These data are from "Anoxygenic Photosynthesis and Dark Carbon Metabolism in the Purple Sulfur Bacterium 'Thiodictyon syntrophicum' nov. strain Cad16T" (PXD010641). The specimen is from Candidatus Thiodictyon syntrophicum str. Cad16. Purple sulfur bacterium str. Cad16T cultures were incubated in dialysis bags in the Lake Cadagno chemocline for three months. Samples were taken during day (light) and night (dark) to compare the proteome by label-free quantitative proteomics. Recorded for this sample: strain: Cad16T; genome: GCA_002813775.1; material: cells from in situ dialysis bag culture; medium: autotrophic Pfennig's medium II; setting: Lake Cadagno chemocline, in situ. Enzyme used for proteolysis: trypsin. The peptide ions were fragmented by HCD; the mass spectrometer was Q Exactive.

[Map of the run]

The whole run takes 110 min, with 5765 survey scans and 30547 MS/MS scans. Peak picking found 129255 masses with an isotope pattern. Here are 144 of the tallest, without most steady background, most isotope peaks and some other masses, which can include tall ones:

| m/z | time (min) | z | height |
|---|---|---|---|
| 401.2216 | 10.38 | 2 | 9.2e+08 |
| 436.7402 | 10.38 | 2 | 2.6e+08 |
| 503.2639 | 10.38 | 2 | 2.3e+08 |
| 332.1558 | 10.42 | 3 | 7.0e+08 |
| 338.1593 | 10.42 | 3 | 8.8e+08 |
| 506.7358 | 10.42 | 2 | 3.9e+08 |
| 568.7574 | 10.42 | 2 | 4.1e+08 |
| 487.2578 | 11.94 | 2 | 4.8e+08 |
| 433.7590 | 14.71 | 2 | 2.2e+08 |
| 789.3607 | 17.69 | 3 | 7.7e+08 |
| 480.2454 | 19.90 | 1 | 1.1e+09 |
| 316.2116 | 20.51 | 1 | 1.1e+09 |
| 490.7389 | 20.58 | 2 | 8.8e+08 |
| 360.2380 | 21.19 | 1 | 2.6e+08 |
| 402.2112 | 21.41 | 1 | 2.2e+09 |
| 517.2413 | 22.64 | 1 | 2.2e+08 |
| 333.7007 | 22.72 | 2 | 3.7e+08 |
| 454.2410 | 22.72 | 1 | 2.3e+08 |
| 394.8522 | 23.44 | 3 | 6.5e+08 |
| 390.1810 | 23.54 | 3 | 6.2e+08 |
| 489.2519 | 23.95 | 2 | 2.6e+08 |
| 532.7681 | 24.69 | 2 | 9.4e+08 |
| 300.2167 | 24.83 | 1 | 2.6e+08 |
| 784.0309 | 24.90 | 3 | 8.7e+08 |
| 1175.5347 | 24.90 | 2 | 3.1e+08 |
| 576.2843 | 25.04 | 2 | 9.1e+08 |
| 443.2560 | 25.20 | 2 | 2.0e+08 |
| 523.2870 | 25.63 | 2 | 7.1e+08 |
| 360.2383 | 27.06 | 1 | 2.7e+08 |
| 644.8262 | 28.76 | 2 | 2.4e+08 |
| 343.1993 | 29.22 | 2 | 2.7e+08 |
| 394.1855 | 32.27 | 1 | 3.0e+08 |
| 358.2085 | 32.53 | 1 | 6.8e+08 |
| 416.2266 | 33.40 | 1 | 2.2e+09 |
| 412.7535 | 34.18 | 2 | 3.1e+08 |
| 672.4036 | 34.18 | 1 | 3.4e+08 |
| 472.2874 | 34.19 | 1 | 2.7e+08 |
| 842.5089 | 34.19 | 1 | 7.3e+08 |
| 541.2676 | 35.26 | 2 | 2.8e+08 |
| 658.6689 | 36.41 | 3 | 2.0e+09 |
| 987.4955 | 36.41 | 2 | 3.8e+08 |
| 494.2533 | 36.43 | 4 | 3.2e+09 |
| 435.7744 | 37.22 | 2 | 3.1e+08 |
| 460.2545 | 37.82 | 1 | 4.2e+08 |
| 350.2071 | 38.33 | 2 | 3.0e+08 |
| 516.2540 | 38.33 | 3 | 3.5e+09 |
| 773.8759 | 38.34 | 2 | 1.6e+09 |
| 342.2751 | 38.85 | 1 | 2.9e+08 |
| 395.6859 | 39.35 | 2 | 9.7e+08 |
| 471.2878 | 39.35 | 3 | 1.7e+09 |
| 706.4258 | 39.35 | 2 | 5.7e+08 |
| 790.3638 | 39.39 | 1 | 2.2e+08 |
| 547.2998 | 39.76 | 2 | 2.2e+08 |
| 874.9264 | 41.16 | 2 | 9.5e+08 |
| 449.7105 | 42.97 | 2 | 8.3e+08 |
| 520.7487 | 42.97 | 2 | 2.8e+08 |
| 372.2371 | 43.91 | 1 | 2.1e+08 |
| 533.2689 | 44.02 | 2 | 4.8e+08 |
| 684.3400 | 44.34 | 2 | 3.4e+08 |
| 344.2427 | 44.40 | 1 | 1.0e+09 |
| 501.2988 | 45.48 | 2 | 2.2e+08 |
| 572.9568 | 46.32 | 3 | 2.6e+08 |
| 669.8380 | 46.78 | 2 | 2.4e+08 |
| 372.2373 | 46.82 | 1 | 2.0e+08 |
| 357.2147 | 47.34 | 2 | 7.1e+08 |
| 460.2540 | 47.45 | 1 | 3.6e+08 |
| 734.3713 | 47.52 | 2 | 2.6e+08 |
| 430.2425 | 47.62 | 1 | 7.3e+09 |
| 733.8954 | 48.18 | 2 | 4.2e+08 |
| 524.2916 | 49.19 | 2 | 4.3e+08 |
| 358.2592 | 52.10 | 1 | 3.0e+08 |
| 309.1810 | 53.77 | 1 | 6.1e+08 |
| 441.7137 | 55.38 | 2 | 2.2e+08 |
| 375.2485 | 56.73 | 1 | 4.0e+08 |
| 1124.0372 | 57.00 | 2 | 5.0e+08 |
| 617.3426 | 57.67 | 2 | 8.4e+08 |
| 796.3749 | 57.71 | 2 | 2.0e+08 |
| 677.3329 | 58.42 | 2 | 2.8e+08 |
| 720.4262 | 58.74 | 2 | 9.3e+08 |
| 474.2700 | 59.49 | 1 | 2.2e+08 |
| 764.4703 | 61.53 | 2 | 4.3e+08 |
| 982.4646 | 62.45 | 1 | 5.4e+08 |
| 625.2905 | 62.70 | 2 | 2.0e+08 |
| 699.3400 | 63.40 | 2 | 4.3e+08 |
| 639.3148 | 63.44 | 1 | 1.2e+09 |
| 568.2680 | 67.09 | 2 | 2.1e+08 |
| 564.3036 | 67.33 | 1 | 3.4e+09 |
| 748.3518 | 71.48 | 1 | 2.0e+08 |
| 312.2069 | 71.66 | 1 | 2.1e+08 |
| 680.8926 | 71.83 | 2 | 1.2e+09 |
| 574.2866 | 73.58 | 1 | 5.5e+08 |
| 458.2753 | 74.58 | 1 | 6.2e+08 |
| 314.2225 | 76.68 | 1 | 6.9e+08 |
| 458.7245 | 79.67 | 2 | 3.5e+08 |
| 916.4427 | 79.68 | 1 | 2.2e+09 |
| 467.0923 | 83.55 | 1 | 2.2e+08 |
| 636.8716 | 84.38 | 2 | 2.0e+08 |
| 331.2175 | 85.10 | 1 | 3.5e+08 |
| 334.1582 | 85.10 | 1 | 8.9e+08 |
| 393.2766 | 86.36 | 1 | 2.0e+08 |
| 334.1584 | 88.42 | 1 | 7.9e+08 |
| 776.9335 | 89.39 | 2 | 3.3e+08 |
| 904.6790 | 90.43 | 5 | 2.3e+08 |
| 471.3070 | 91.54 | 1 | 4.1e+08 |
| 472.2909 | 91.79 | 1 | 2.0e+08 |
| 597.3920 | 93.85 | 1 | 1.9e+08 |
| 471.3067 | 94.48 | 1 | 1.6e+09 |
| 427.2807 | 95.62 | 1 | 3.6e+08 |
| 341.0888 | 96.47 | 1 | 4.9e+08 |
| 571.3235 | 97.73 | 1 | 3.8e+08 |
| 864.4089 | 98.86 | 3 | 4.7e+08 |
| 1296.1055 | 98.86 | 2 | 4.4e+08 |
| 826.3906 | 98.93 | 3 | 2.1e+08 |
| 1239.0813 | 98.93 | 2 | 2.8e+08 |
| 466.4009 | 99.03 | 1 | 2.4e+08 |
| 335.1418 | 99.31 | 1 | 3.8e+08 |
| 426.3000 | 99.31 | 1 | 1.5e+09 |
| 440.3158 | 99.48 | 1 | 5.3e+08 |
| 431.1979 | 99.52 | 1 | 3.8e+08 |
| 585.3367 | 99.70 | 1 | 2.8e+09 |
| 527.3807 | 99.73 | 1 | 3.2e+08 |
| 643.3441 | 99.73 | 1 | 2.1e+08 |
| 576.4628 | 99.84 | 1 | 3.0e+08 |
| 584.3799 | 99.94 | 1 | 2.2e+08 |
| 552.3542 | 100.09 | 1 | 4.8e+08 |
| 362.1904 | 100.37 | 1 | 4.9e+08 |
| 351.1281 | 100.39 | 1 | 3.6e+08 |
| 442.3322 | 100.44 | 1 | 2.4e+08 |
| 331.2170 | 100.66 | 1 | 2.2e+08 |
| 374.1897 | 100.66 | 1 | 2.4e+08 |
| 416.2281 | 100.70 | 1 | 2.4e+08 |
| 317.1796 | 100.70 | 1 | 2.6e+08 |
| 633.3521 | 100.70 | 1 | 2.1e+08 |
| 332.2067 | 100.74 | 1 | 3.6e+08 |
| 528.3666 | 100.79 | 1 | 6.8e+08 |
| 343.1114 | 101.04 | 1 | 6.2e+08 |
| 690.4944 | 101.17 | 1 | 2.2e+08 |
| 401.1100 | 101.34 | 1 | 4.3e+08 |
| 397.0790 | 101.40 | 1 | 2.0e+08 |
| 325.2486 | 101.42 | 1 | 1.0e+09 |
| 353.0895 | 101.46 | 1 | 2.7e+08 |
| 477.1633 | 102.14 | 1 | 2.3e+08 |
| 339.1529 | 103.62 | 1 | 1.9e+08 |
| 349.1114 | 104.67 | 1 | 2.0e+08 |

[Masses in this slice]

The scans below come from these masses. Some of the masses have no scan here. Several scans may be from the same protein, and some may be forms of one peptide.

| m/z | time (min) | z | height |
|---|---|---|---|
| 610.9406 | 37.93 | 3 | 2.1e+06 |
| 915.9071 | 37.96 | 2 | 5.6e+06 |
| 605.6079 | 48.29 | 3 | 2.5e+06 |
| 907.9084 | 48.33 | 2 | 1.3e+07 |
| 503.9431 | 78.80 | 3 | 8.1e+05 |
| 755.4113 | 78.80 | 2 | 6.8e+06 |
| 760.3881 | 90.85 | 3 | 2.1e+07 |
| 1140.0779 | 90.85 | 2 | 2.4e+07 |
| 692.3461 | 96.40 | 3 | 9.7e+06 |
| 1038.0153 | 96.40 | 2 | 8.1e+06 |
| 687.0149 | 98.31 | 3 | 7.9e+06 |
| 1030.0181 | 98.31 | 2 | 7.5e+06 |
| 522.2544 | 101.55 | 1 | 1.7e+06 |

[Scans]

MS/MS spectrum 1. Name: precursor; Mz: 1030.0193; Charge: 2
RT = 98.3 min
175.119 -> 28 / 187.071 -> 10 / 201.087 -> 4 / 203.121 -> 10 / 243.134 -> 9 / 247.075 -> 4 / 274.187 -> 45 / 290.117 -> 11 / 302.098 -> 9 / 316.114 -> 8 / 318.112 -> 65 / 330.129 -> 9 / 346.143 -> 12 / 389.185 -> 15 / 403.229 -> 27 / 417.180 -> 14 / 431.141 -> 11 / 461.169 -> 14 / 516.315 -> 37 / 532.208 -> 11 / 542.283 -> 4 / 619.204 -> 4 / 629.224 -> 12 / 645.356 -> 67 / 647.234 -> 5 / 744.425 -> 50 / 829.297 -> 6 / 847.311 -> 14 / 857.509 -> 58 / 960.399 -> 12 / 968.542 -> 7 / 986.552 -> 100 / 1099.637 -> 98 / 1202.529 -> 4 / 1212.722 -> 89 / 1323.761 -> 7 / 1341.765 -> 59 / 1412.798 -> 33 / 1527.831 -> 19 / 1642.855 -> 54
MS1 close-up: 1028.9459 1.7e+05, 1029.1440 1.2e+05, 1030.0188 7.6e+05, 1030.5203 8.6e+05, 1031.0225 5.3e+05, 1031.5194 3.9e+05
Top hit: ADMVDDAELLELVELEVR (0.99)
Annotated peaks:
y1 175.12
b2 187.07
AE internal 201.09
EL internal 243.13
DM internal 247.08
y2 274.19
a3 290.12
DDA internal 302.10
DAE internal 316.11
b3 318.11
VDD internal 330.13
DMV internal 346.14
a4 389.19
y3 403.23
b4 417.18
DDAE internal 431.14
DMVD internal 461.17
y4 516.32
b5 532.21
b6-H2O 629.22
y5 645.36
b6 647.23
y6 744.43
b8-H2O 829.30
b8 847.31
y7 857.51
b9 960.40
y8-H2O 968.54
y8 986.55
y9 1099.64
b11 1202.53
y10 1212.72
y11-H2O 1323.76
y11 1341.77
y12 1412.80
y13 1527.83
y14 1642.86

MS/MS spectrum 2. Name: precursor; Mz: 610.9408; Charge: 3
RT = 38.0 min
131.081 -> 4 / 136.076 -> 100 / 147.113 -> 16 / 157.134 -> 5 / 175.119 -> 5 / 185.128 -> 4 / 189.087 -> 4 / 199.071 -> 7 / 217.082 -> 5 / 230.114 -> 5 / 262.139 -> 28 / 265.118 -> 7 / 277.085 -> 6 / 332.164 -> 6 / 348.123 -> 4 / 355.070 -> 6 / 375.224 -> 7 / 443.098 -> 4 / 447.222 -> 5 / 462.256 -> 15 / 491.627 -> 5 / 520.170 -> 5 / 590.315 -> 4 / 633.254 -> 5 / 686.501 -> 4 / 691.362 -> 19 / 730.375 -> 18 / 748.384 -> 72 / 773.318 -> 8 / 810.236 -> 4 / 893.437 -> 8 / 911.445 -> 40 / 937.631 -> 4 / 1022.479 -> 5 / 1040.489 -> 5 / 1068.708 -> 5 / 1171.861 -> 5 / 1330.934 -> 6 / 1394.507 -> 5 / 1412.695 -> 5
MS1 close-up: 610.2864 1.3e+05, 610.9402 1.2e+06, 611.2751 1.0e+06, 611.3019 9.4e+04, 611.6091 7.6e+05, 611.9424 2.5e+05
Top hit: LAM[+15.9949]EGDASEYGTQSIDK (0.99)
Annotated peaks:
imm Y 136.08
y1 147.11
a2 157.13
b2 185.13
SE-CO internal 189.09
SE-H2O internal 199.07
SE internal 217.08
TQ internal 230.11
y2 262.14
M[+15.9949]E internal 277.09
b3 332.16
AM[+15.9949]E internal 348.12
y3 375.22
y8-H2O 2+ 447.22
y4 462.26
y5 590.32
b6 633.25
y6 691.36
y7-H2O 730.38
y7 748.38
b8-H2O 773.32
y8-H2O 893.44
y8 911.45
y9-H2O 1022.48
y9 1040.49

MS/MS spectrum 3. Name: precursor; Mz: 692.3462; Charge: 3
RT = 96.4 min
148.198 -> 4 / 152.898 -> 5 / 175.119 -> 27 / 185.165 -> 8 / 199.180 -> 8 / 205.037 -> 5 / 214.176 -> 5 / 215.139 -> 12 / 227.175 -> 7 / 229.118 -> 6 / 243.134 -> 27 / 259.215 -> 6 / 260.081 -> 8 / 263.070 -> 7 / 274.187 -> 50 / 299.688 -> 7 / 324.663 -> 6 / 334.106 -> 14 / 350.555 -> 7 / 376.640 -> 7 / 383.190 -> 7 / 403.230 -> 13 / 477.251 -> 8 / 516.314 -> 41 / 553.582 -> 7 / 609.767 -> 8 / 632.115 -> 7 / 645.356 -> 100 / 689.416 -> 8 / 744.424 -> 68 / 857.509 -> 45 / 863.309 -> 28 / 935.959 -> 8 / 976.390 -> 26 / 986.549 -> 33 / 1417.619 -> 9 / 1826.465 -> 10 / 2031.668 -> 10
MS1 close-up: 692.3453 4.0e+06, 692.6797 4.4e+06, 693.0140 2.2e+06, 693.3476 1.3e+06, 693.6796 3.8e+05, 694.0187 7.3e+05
Compared with scan 1, this peptide measures about 15.99 Da heavier. Recurring here: that scan's y1, y2, y3, y4, y5, y6, y7 and y8. Shifted by that mass: that scan's b3 to 334.11, b8 to 863.31, b9 to 976.39.
Top hit: ADM[+15.9949]VDDAELLELVELEVR (0.99)
Annotated peaks:
y1 175.12
LL-CO internal 199.18
EL-CO internal 215.14
LL internal 227.18
VE internal 229.12
EL internal 243.13
DM[+15.9949] internal 263.07
y2 274.19
b3 334.11
y3 403.23
y4 516.31
y5 645.36
y6 744.42
y7 857.51
b8 863.31
b9 976.39
y8 986.55

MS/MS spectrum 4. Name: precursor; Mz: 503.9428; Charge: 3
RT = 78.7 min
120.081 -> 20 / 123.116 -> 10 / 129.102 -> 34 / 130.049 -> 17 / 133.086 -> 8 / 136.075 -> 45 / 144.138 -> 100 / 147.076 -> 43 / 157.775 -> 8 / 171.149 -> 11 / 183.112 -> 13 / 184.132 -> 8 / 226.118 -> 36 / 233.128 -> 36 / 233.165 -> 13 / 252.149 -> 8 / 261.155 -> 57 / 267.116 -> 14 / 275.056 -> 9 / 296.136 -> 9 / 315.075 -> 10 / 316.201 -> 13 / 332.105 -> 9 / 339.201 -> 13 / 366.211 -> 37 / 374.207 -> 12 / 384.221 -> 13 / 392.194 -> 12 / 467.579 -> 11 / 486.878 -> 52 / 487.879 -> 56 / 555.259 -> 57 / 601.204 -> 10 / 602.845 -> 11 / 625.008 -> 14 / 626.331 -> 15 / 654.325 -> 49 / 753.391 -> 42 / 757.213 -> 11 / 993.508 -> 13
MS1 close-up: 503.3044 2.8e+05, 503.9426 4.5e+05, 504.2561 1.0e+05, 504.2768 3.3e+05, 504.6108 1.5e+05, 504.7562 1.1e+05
Top hit: QVGVPYIVVYMNK (0.99)
Annotated peaks:
y1-H2O 129.10
imm Y 136.08
y2 261.16
b4-H2O 366.21
PYI internal 374.21
b4 384.22
y3 392.19
y4 555.26
b6-H2O 626.33
y5 654.33
y6 753.39

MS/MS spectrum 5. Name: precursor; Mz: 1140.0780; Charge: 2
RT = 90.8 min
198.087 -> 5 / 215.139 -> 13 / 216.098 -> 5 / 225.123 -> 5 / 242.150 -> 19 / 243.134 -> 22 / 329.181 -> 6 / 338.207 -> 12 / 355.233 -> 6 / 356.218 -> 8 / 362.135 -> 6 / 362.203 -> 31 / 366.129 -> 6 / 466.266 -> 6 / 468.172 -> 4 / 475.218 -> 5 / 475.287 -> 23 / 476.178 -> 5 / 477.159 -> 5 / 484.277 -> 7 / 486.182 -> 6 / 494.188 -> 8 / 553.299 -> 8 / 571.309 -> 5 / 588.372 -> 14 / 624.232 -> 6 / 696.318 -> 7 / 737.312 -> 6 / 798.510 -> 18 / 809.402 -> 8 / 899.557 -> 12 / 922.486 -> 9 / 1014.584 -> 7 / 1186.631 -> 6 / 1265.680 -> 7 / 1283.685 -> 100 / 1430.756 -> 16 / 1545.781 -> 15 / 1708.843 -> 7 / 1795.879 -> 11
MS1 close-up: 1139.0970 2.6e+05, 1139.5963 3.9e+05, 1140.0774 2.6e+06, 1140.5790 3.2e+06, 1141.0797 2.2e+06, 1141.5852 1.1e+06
Top hit: ELLQSYDFPGDDTPIIIGSAK (0.99)
Annotated peaks:
QS-H2O internal 198.09
a2 215.14
QS internal 216.10
b2-H2O 225.12
LQ internal 242.15
b2 243.13
LQS internal 329.18
b3-H2O 338.21
LLQ internal 355.23
b3 356.22
y4 362.20
SYD internal 366.13
b4-H2O 466.27
y5 475.29
b4 484.28
PGDDT internal 486.18
QSYD internal 494.19
b5-H2O 553.30
b5 571.31
y6 588.37
y8 798.51
y9 899.56
y10 1014.58
y12 1186.63
y13-H2O 1265.68
y13 1283.69
y14 1430.76
y15 1545.78
y16 1708.84
y17 1795.88

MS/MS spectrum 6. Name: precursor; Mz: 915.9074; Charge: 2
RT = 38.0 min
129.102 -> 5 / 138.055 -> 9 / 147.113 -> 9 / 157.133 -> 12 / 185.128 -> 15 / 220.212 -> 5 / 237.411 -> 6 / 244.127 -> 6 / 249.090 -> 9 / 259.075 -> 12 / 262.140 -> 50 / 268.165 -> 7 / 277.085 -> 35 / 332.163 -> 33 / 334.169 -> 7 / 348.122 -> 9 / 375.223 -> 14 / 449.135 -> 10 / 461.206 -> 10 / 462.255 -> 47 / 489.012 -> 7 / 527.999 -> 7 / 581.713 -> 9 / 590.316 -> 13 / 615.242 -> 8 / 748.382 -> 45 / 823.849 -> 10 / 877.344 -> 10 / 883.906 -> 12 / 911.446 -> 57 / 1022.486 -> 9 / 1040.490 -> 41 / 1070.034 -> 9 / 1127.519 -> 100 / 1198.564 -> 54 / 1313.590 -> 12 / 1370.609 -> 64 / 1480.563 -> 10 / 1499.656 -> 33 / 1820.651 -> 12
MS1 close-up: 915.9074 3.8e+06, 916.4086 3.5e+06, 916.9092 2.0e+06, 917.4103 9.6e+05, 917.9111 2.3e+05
Same neutral mass as scan 2, at another charge and at about the same time. The peaks in common include scan 2's y1, y2, y3, y4, y5, y7, y8 and y9.
Top hit: LAM[+15.9949]EGDASEYGTQSIDK (0.99)
Annotated peaks:
y1-H2O 129.10
y1 147.11
a2 157.13
b2 185.13
y2-H2O 244.13
M[+15.9949]E-CO internal 249.09
M[+15.9949]E-H2O internal 259.08
y2 262.14
b3-CH4SO 268.17
M[+15.9949]E internal 277.09
b3 332.16
AM[+15.9949]E internal 348.12
y3 375.22
M[+15.9949]EGD internal 449.14
b4 461.21
y4 462.26
y5 590.32
b6-H2O 615.24
y7 748.38
y15 2+ 823.85
precursor-CH4SO 2+ 883.91
y8 911.45
y9-H2O 1022.49
y9 1040.49
y10 1127.52
y11 1198.56
y12 1313.59
y13 1370.61
y14 1499.66

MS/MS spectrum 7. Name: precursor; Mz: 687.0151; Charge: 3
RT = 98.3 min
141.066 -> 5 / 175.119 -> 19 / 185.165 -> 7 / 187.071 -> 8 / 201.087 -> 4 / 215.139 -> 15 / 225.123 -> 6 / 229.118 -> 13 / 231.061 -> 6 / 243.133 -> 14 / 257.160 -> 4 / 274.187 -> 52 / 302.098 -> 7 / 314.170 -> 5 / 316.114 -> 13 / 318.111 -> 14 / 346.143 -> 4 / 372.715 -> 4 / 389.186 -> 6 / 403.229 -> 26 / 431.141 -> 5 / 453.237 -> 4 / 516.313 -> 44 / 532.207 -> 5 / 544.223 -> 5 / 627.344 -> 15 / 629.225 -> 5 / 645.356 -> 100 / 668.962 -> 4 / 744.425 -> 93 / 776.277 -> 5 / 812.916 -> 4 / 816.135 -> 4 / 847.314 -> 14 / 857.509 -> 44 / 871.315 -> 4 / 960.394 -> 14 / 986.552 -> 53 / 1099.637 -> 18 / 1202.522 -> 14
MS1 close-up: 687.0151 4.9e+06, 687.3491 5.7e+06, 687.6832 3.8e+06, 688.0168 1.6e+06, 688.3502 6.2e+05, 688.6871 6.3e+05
The same neutral mass as scan 1, in a different charge state and at about the same time. Recurring here: scan 1's y2, y3, y4, y5, y6, y7, y8 and y9.
Top hit: ADMVDDAELLELVELEVR (0.99)
Annotated peaks:
y1 175.12
b2 187.07
AE internal 201.09
EL-CO internal 215.14
EL-H2O internal 225.12
VE internal 229.12
DD internal 231.06
EL internal 243.13
y2-NH3 257.16
y2 274.19
DDA internal 302.10
AEL internal 314.17
DAE internal 316.11
b3 318.11
DMV internal 346.14
y6 2+ 372.72
y3 403.23
DDAE internal 431.14
y4 516.31
b5 532.21
y5-H2O 627.34
b6-H2O 629.23
y5 645.36
y6 744.43
b8 847.31
y7 857.51
b9 960.39
y8 986.55
y9 1099.64
b11 1202.52

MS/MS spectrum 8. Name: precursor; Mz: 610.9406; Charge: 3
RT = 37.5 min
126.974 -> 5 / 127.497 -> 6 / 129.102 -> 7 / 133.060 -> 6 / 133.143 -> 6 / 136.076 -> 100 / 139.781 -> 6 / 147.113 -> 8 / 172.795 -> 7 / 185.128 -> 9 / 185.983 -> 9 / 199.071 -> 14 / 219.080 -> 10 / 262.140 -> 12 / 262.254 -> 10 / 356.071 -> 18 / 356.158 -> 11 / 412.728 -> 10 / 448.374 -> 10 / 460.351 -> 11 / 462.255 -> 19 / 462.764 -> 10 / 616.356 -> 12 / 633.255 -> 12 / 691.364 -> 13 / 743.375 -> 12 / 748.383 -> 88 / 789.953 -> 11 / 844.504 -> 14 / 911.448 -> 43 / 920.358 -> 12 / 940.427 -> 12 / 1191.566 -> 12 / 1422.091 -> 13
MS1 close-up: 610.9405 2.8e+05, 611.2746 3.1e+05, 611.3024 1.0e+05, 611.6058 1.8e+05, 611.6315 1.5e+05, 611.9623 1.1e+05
Same neutral mass as scan 6, at another charge. The peaks in common include that scan's b2, y1, y2, y4, y7 and y8.
Top hit: LAM[+15.9949]EGDASEYGTQSIDK (0.99)
Annotated peaks:
y1-H2O 129.10
imm Y 136.08
y1 147.11
b2 185.13
AM[+15.9949] internal 219.08
y2 262.14
y4 462.26
b6 633.26
y6 691.36
y7 748.38
y8 911.45
b9 920.36

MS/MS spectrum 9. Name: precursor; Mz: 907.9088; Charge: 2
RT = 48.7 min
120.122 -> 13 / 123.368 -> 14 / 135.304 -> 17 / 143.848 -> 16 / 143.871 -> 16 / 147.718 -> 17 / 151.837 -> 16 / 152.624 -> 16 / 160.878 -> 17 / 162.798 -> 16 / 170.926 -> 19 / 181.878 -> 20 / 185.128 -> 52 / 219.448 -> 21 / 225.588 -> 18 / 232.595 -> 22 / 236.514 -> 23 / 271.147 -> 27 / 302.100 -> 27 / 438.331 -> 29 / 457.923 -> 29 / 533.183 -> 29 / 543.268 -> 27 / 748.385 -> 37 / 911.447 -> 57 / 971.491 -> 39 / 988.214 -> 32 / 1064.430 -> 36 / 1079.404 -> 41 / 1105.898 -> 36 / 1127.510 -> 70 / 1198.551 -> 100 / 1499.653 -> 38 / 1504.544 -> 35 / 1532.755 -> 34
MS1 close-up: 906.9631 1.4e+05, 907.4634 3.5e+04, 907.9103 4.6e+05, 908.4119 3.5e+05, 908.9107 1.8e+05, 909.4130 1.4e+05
Compared with scan 8, this peptide measures about 16.00 Da lighter. Recurring here: scan 8's b2, y7 and y8.
Top hit: LAMEGDASEYGTQSIDK (0.90)
Annotated peaks:
b2 185.13
EGD internal 302.10
y7 748.39
y8 911.45
y10 1127.51
y11 1198.55
y14 1499.65

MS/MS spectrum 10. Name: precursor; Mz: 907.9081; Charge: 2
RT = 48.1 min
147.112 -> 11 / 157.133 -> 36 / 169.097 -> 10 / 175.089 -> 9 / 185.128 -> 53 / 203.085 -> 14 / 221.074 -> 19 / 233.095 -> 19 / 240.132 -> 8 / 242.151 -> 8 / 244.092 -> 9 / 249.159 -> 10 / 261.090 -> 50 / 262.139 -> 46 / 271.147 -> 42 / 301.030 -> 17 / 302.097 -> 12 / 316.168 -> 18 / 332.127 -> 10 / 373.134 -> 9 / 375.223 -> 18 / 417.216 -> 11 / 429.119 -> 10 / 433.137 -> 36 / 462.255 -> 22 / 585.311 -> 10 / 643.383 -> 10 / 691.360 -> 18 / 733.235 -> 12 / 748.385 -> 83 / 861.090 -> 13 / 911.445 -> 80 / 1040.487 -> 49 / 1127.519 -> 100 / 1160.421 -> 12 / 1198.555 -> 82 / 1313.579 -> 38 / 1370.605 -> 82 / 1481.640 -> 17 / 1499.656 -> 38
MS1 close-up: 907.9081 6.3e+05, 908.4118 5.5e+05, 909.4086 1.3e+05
The same precursor as scan 9. The peaks in common include scan 9's b2, y7, y8, y10, y11 and y14.
Top hit: LAMEGDASEYGTQSIDK (0.99)
Annotated peaks:
y1 147.11
a2 157.13
AM-CO internal 175.09
b2 185.13
AM internal 203.09
ME-CO internal 233.10
GDA internal 244.09
ME internal 261.09
y2 262.14
EGD internal 302.10
b3 316.17
AME internal 332.13
EGDA internal 373.13
y3 375.22
MEGD internal 433.14
y4 462.26
y6 691.36
y7 748.39
y8 911.45
y9 1040.49
y10 1127.52
y11 1198.56
y12 1313.58
y13 1370.61
y14-H2O 1481.64
y14 1499.66

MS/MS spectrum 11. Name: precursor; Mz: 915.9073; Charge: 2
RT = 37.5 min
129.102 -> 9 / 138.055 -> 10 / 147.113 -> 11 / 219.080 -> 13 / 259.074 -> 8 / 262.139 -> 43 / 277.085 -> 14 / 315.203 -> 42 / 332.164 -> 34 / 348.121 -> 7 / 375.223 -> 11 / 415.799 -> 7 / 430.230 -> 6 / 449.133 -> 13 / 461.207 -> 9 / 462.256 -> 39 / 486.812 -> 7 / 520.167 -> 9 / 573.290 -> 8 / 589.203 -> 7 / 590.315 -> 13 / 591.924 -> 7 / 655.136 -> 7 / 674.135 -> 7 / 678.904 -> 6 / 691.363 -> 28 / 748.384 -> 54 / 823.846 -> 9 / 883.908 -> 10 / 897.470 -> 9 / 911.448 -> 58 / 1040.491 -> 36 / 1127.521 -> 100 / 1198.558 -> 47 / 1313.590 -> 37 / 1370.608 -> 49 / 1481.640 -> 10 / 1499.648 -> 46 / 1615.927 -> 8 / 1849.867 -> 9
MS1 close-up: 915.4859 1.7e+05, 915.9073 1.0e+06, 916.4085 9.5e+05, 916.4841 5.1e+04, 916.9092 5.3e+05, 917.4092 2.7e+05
The same neutral mass as scan 8, at another charge and at about the same time. Shared peaks include that scan's y1, y2, y4, y6, y7 and y8.
Top hit: LAM[+15.9949]EGDASEYGTQSIDK (0.99)
Annotated peaks:
y1-H2O 129.10
y1 147.11
AM[+15.9949] internal 219.08
M[+15.9949]E-H2O internal 259.07
y2 262.14
M[+15.9949]E internal 277.09
b3 332.16
AM[+15.9949]E internal 348.12
y3 375.22
TQSI internal 430.23
M[+15.9949]EGD internal 449.13
b4 461.21
y4 462.26
y5-NH3 573.29
y5 590.32
y6 691.36
y7 748.38
y15 2+ 823.85
precursor-CH4SO 2+ 883.91
y8 911.45
y9 1040.49
y10 1127.52
y11 1198.56
y12 1313.59
y13 1370.61
y14-H2O 1481.64
y14 1499.65

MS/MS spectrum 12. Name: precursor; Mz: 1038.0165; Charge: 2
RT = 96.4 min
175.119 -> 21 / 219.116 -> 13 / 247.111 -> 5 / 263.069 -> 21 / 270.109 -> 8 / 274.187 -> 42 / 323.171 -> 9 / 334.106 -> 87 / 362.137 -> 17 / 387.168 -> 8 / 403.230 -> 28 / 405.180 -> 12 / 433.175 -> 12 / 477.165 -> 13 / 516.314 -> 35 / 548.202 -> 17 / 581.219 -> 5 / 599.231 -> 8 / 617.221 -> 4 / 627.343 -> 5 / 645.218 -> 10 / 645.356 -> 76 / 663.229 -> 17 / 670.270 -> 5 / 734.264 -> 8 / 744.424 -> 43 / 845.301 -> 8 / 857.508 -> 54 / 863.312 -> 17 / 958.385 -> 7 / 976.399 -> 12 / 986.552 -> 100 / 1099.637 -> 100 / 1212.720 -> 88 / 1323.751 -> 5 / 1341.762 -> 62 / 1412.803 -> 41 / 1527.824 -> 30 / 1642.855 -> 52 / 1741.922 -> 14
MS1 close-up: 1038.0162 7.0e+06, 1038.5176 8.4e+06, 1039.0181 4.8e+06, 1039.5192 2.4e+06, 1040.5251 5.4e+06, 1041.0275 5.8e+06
Same neutral mass as scan 3, in a different charge state and at about the same time. Recurring here: scan 3's y1, y2, y3, y4, y5, y6, y7 and y8.
Top hit: ADM[+15.9949]VDDAELLELVELEVR (0.99)
Annotated peaks:
y1 175.12
M[+15.9949]V-CO internal 219.12
M[+15.9949]V internal 247.11
DM[+15.9949] internal 263.07
b3-CH4SO 270.11
y2 274.19
b3 334.11
DM[+15.9949]V internal 362.14
y3 403.23
a4 405.18
b4 433.18
DM[+15.9949]VD internal 477.17
y4 516.31
b5 548.20
b6-CH4SO 599.23
y5-H2O 627.34
b6-H2O 645.22
y5 645.36
b6 663.23
b7-CH4SO 670.27
b7 734.26
y6 744.42
b8-H2O 845.30
y7 857.51
b8 863.31
b9-H2O 958.39
b9 976.40
y8 986.55
y9 1099.64
y10 1212.72
y11-H2O 1323.75
y11 1341.76
y12 1412.80
y13 1527.82
y14 1642.86
y15 1741.92

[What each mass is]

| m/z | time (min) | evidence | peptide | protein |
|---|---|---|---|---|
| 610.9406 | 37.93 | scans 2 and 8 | LAM[+15.9949]EGDASEYGTQSIDK | tuf |
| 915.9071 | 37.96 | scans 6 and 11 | LAM[+15.9949]EGDASEYGTQSIDK | tuf |
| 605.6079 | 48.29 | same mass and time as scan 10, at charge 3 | LAMEGDASEYGTQSIDK | tuf |
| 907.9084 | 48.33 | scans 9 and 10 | LAMEGDASEYGTQSIDK | tuf |
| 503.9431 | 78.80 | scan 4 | QVGVPYIVVYMNK | tuf |
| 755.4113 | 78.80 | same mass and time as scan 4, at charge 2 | QVGVPYIVVYMNK | tuf |
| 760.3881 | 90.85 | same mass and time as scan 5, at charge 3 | ELLQSYDFPGDDTPIIIGSAK | tuf |
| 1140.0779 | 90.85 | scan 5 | ELLQSYDFPGDDTPIIIGSAK | tuf |
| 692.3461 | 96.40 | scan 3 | ADM[+15.9949]VDDAELLELVELEVR | tuf |
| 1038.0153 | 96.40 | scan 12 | ADM[+15.9949]VDDAELLELVELEVR | tuf |
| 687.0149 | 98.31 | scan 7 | ADMVDDAELLELVELEVR | tuf |
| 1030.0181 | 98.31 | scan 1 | ADMVDDAELLELVELEVR | tuf |
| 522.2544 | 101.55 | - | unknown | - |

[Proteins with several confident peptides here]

- Scans 1, 2, 3, 4, 5, 6, 7, 8, 9, 10, 11 and 12: 4 peptides of Elongation factor Tu (tuf, A0A2K8UDK2, Candidatus Thiodictyon). These scans cover residues 125-193 of its 396 residues.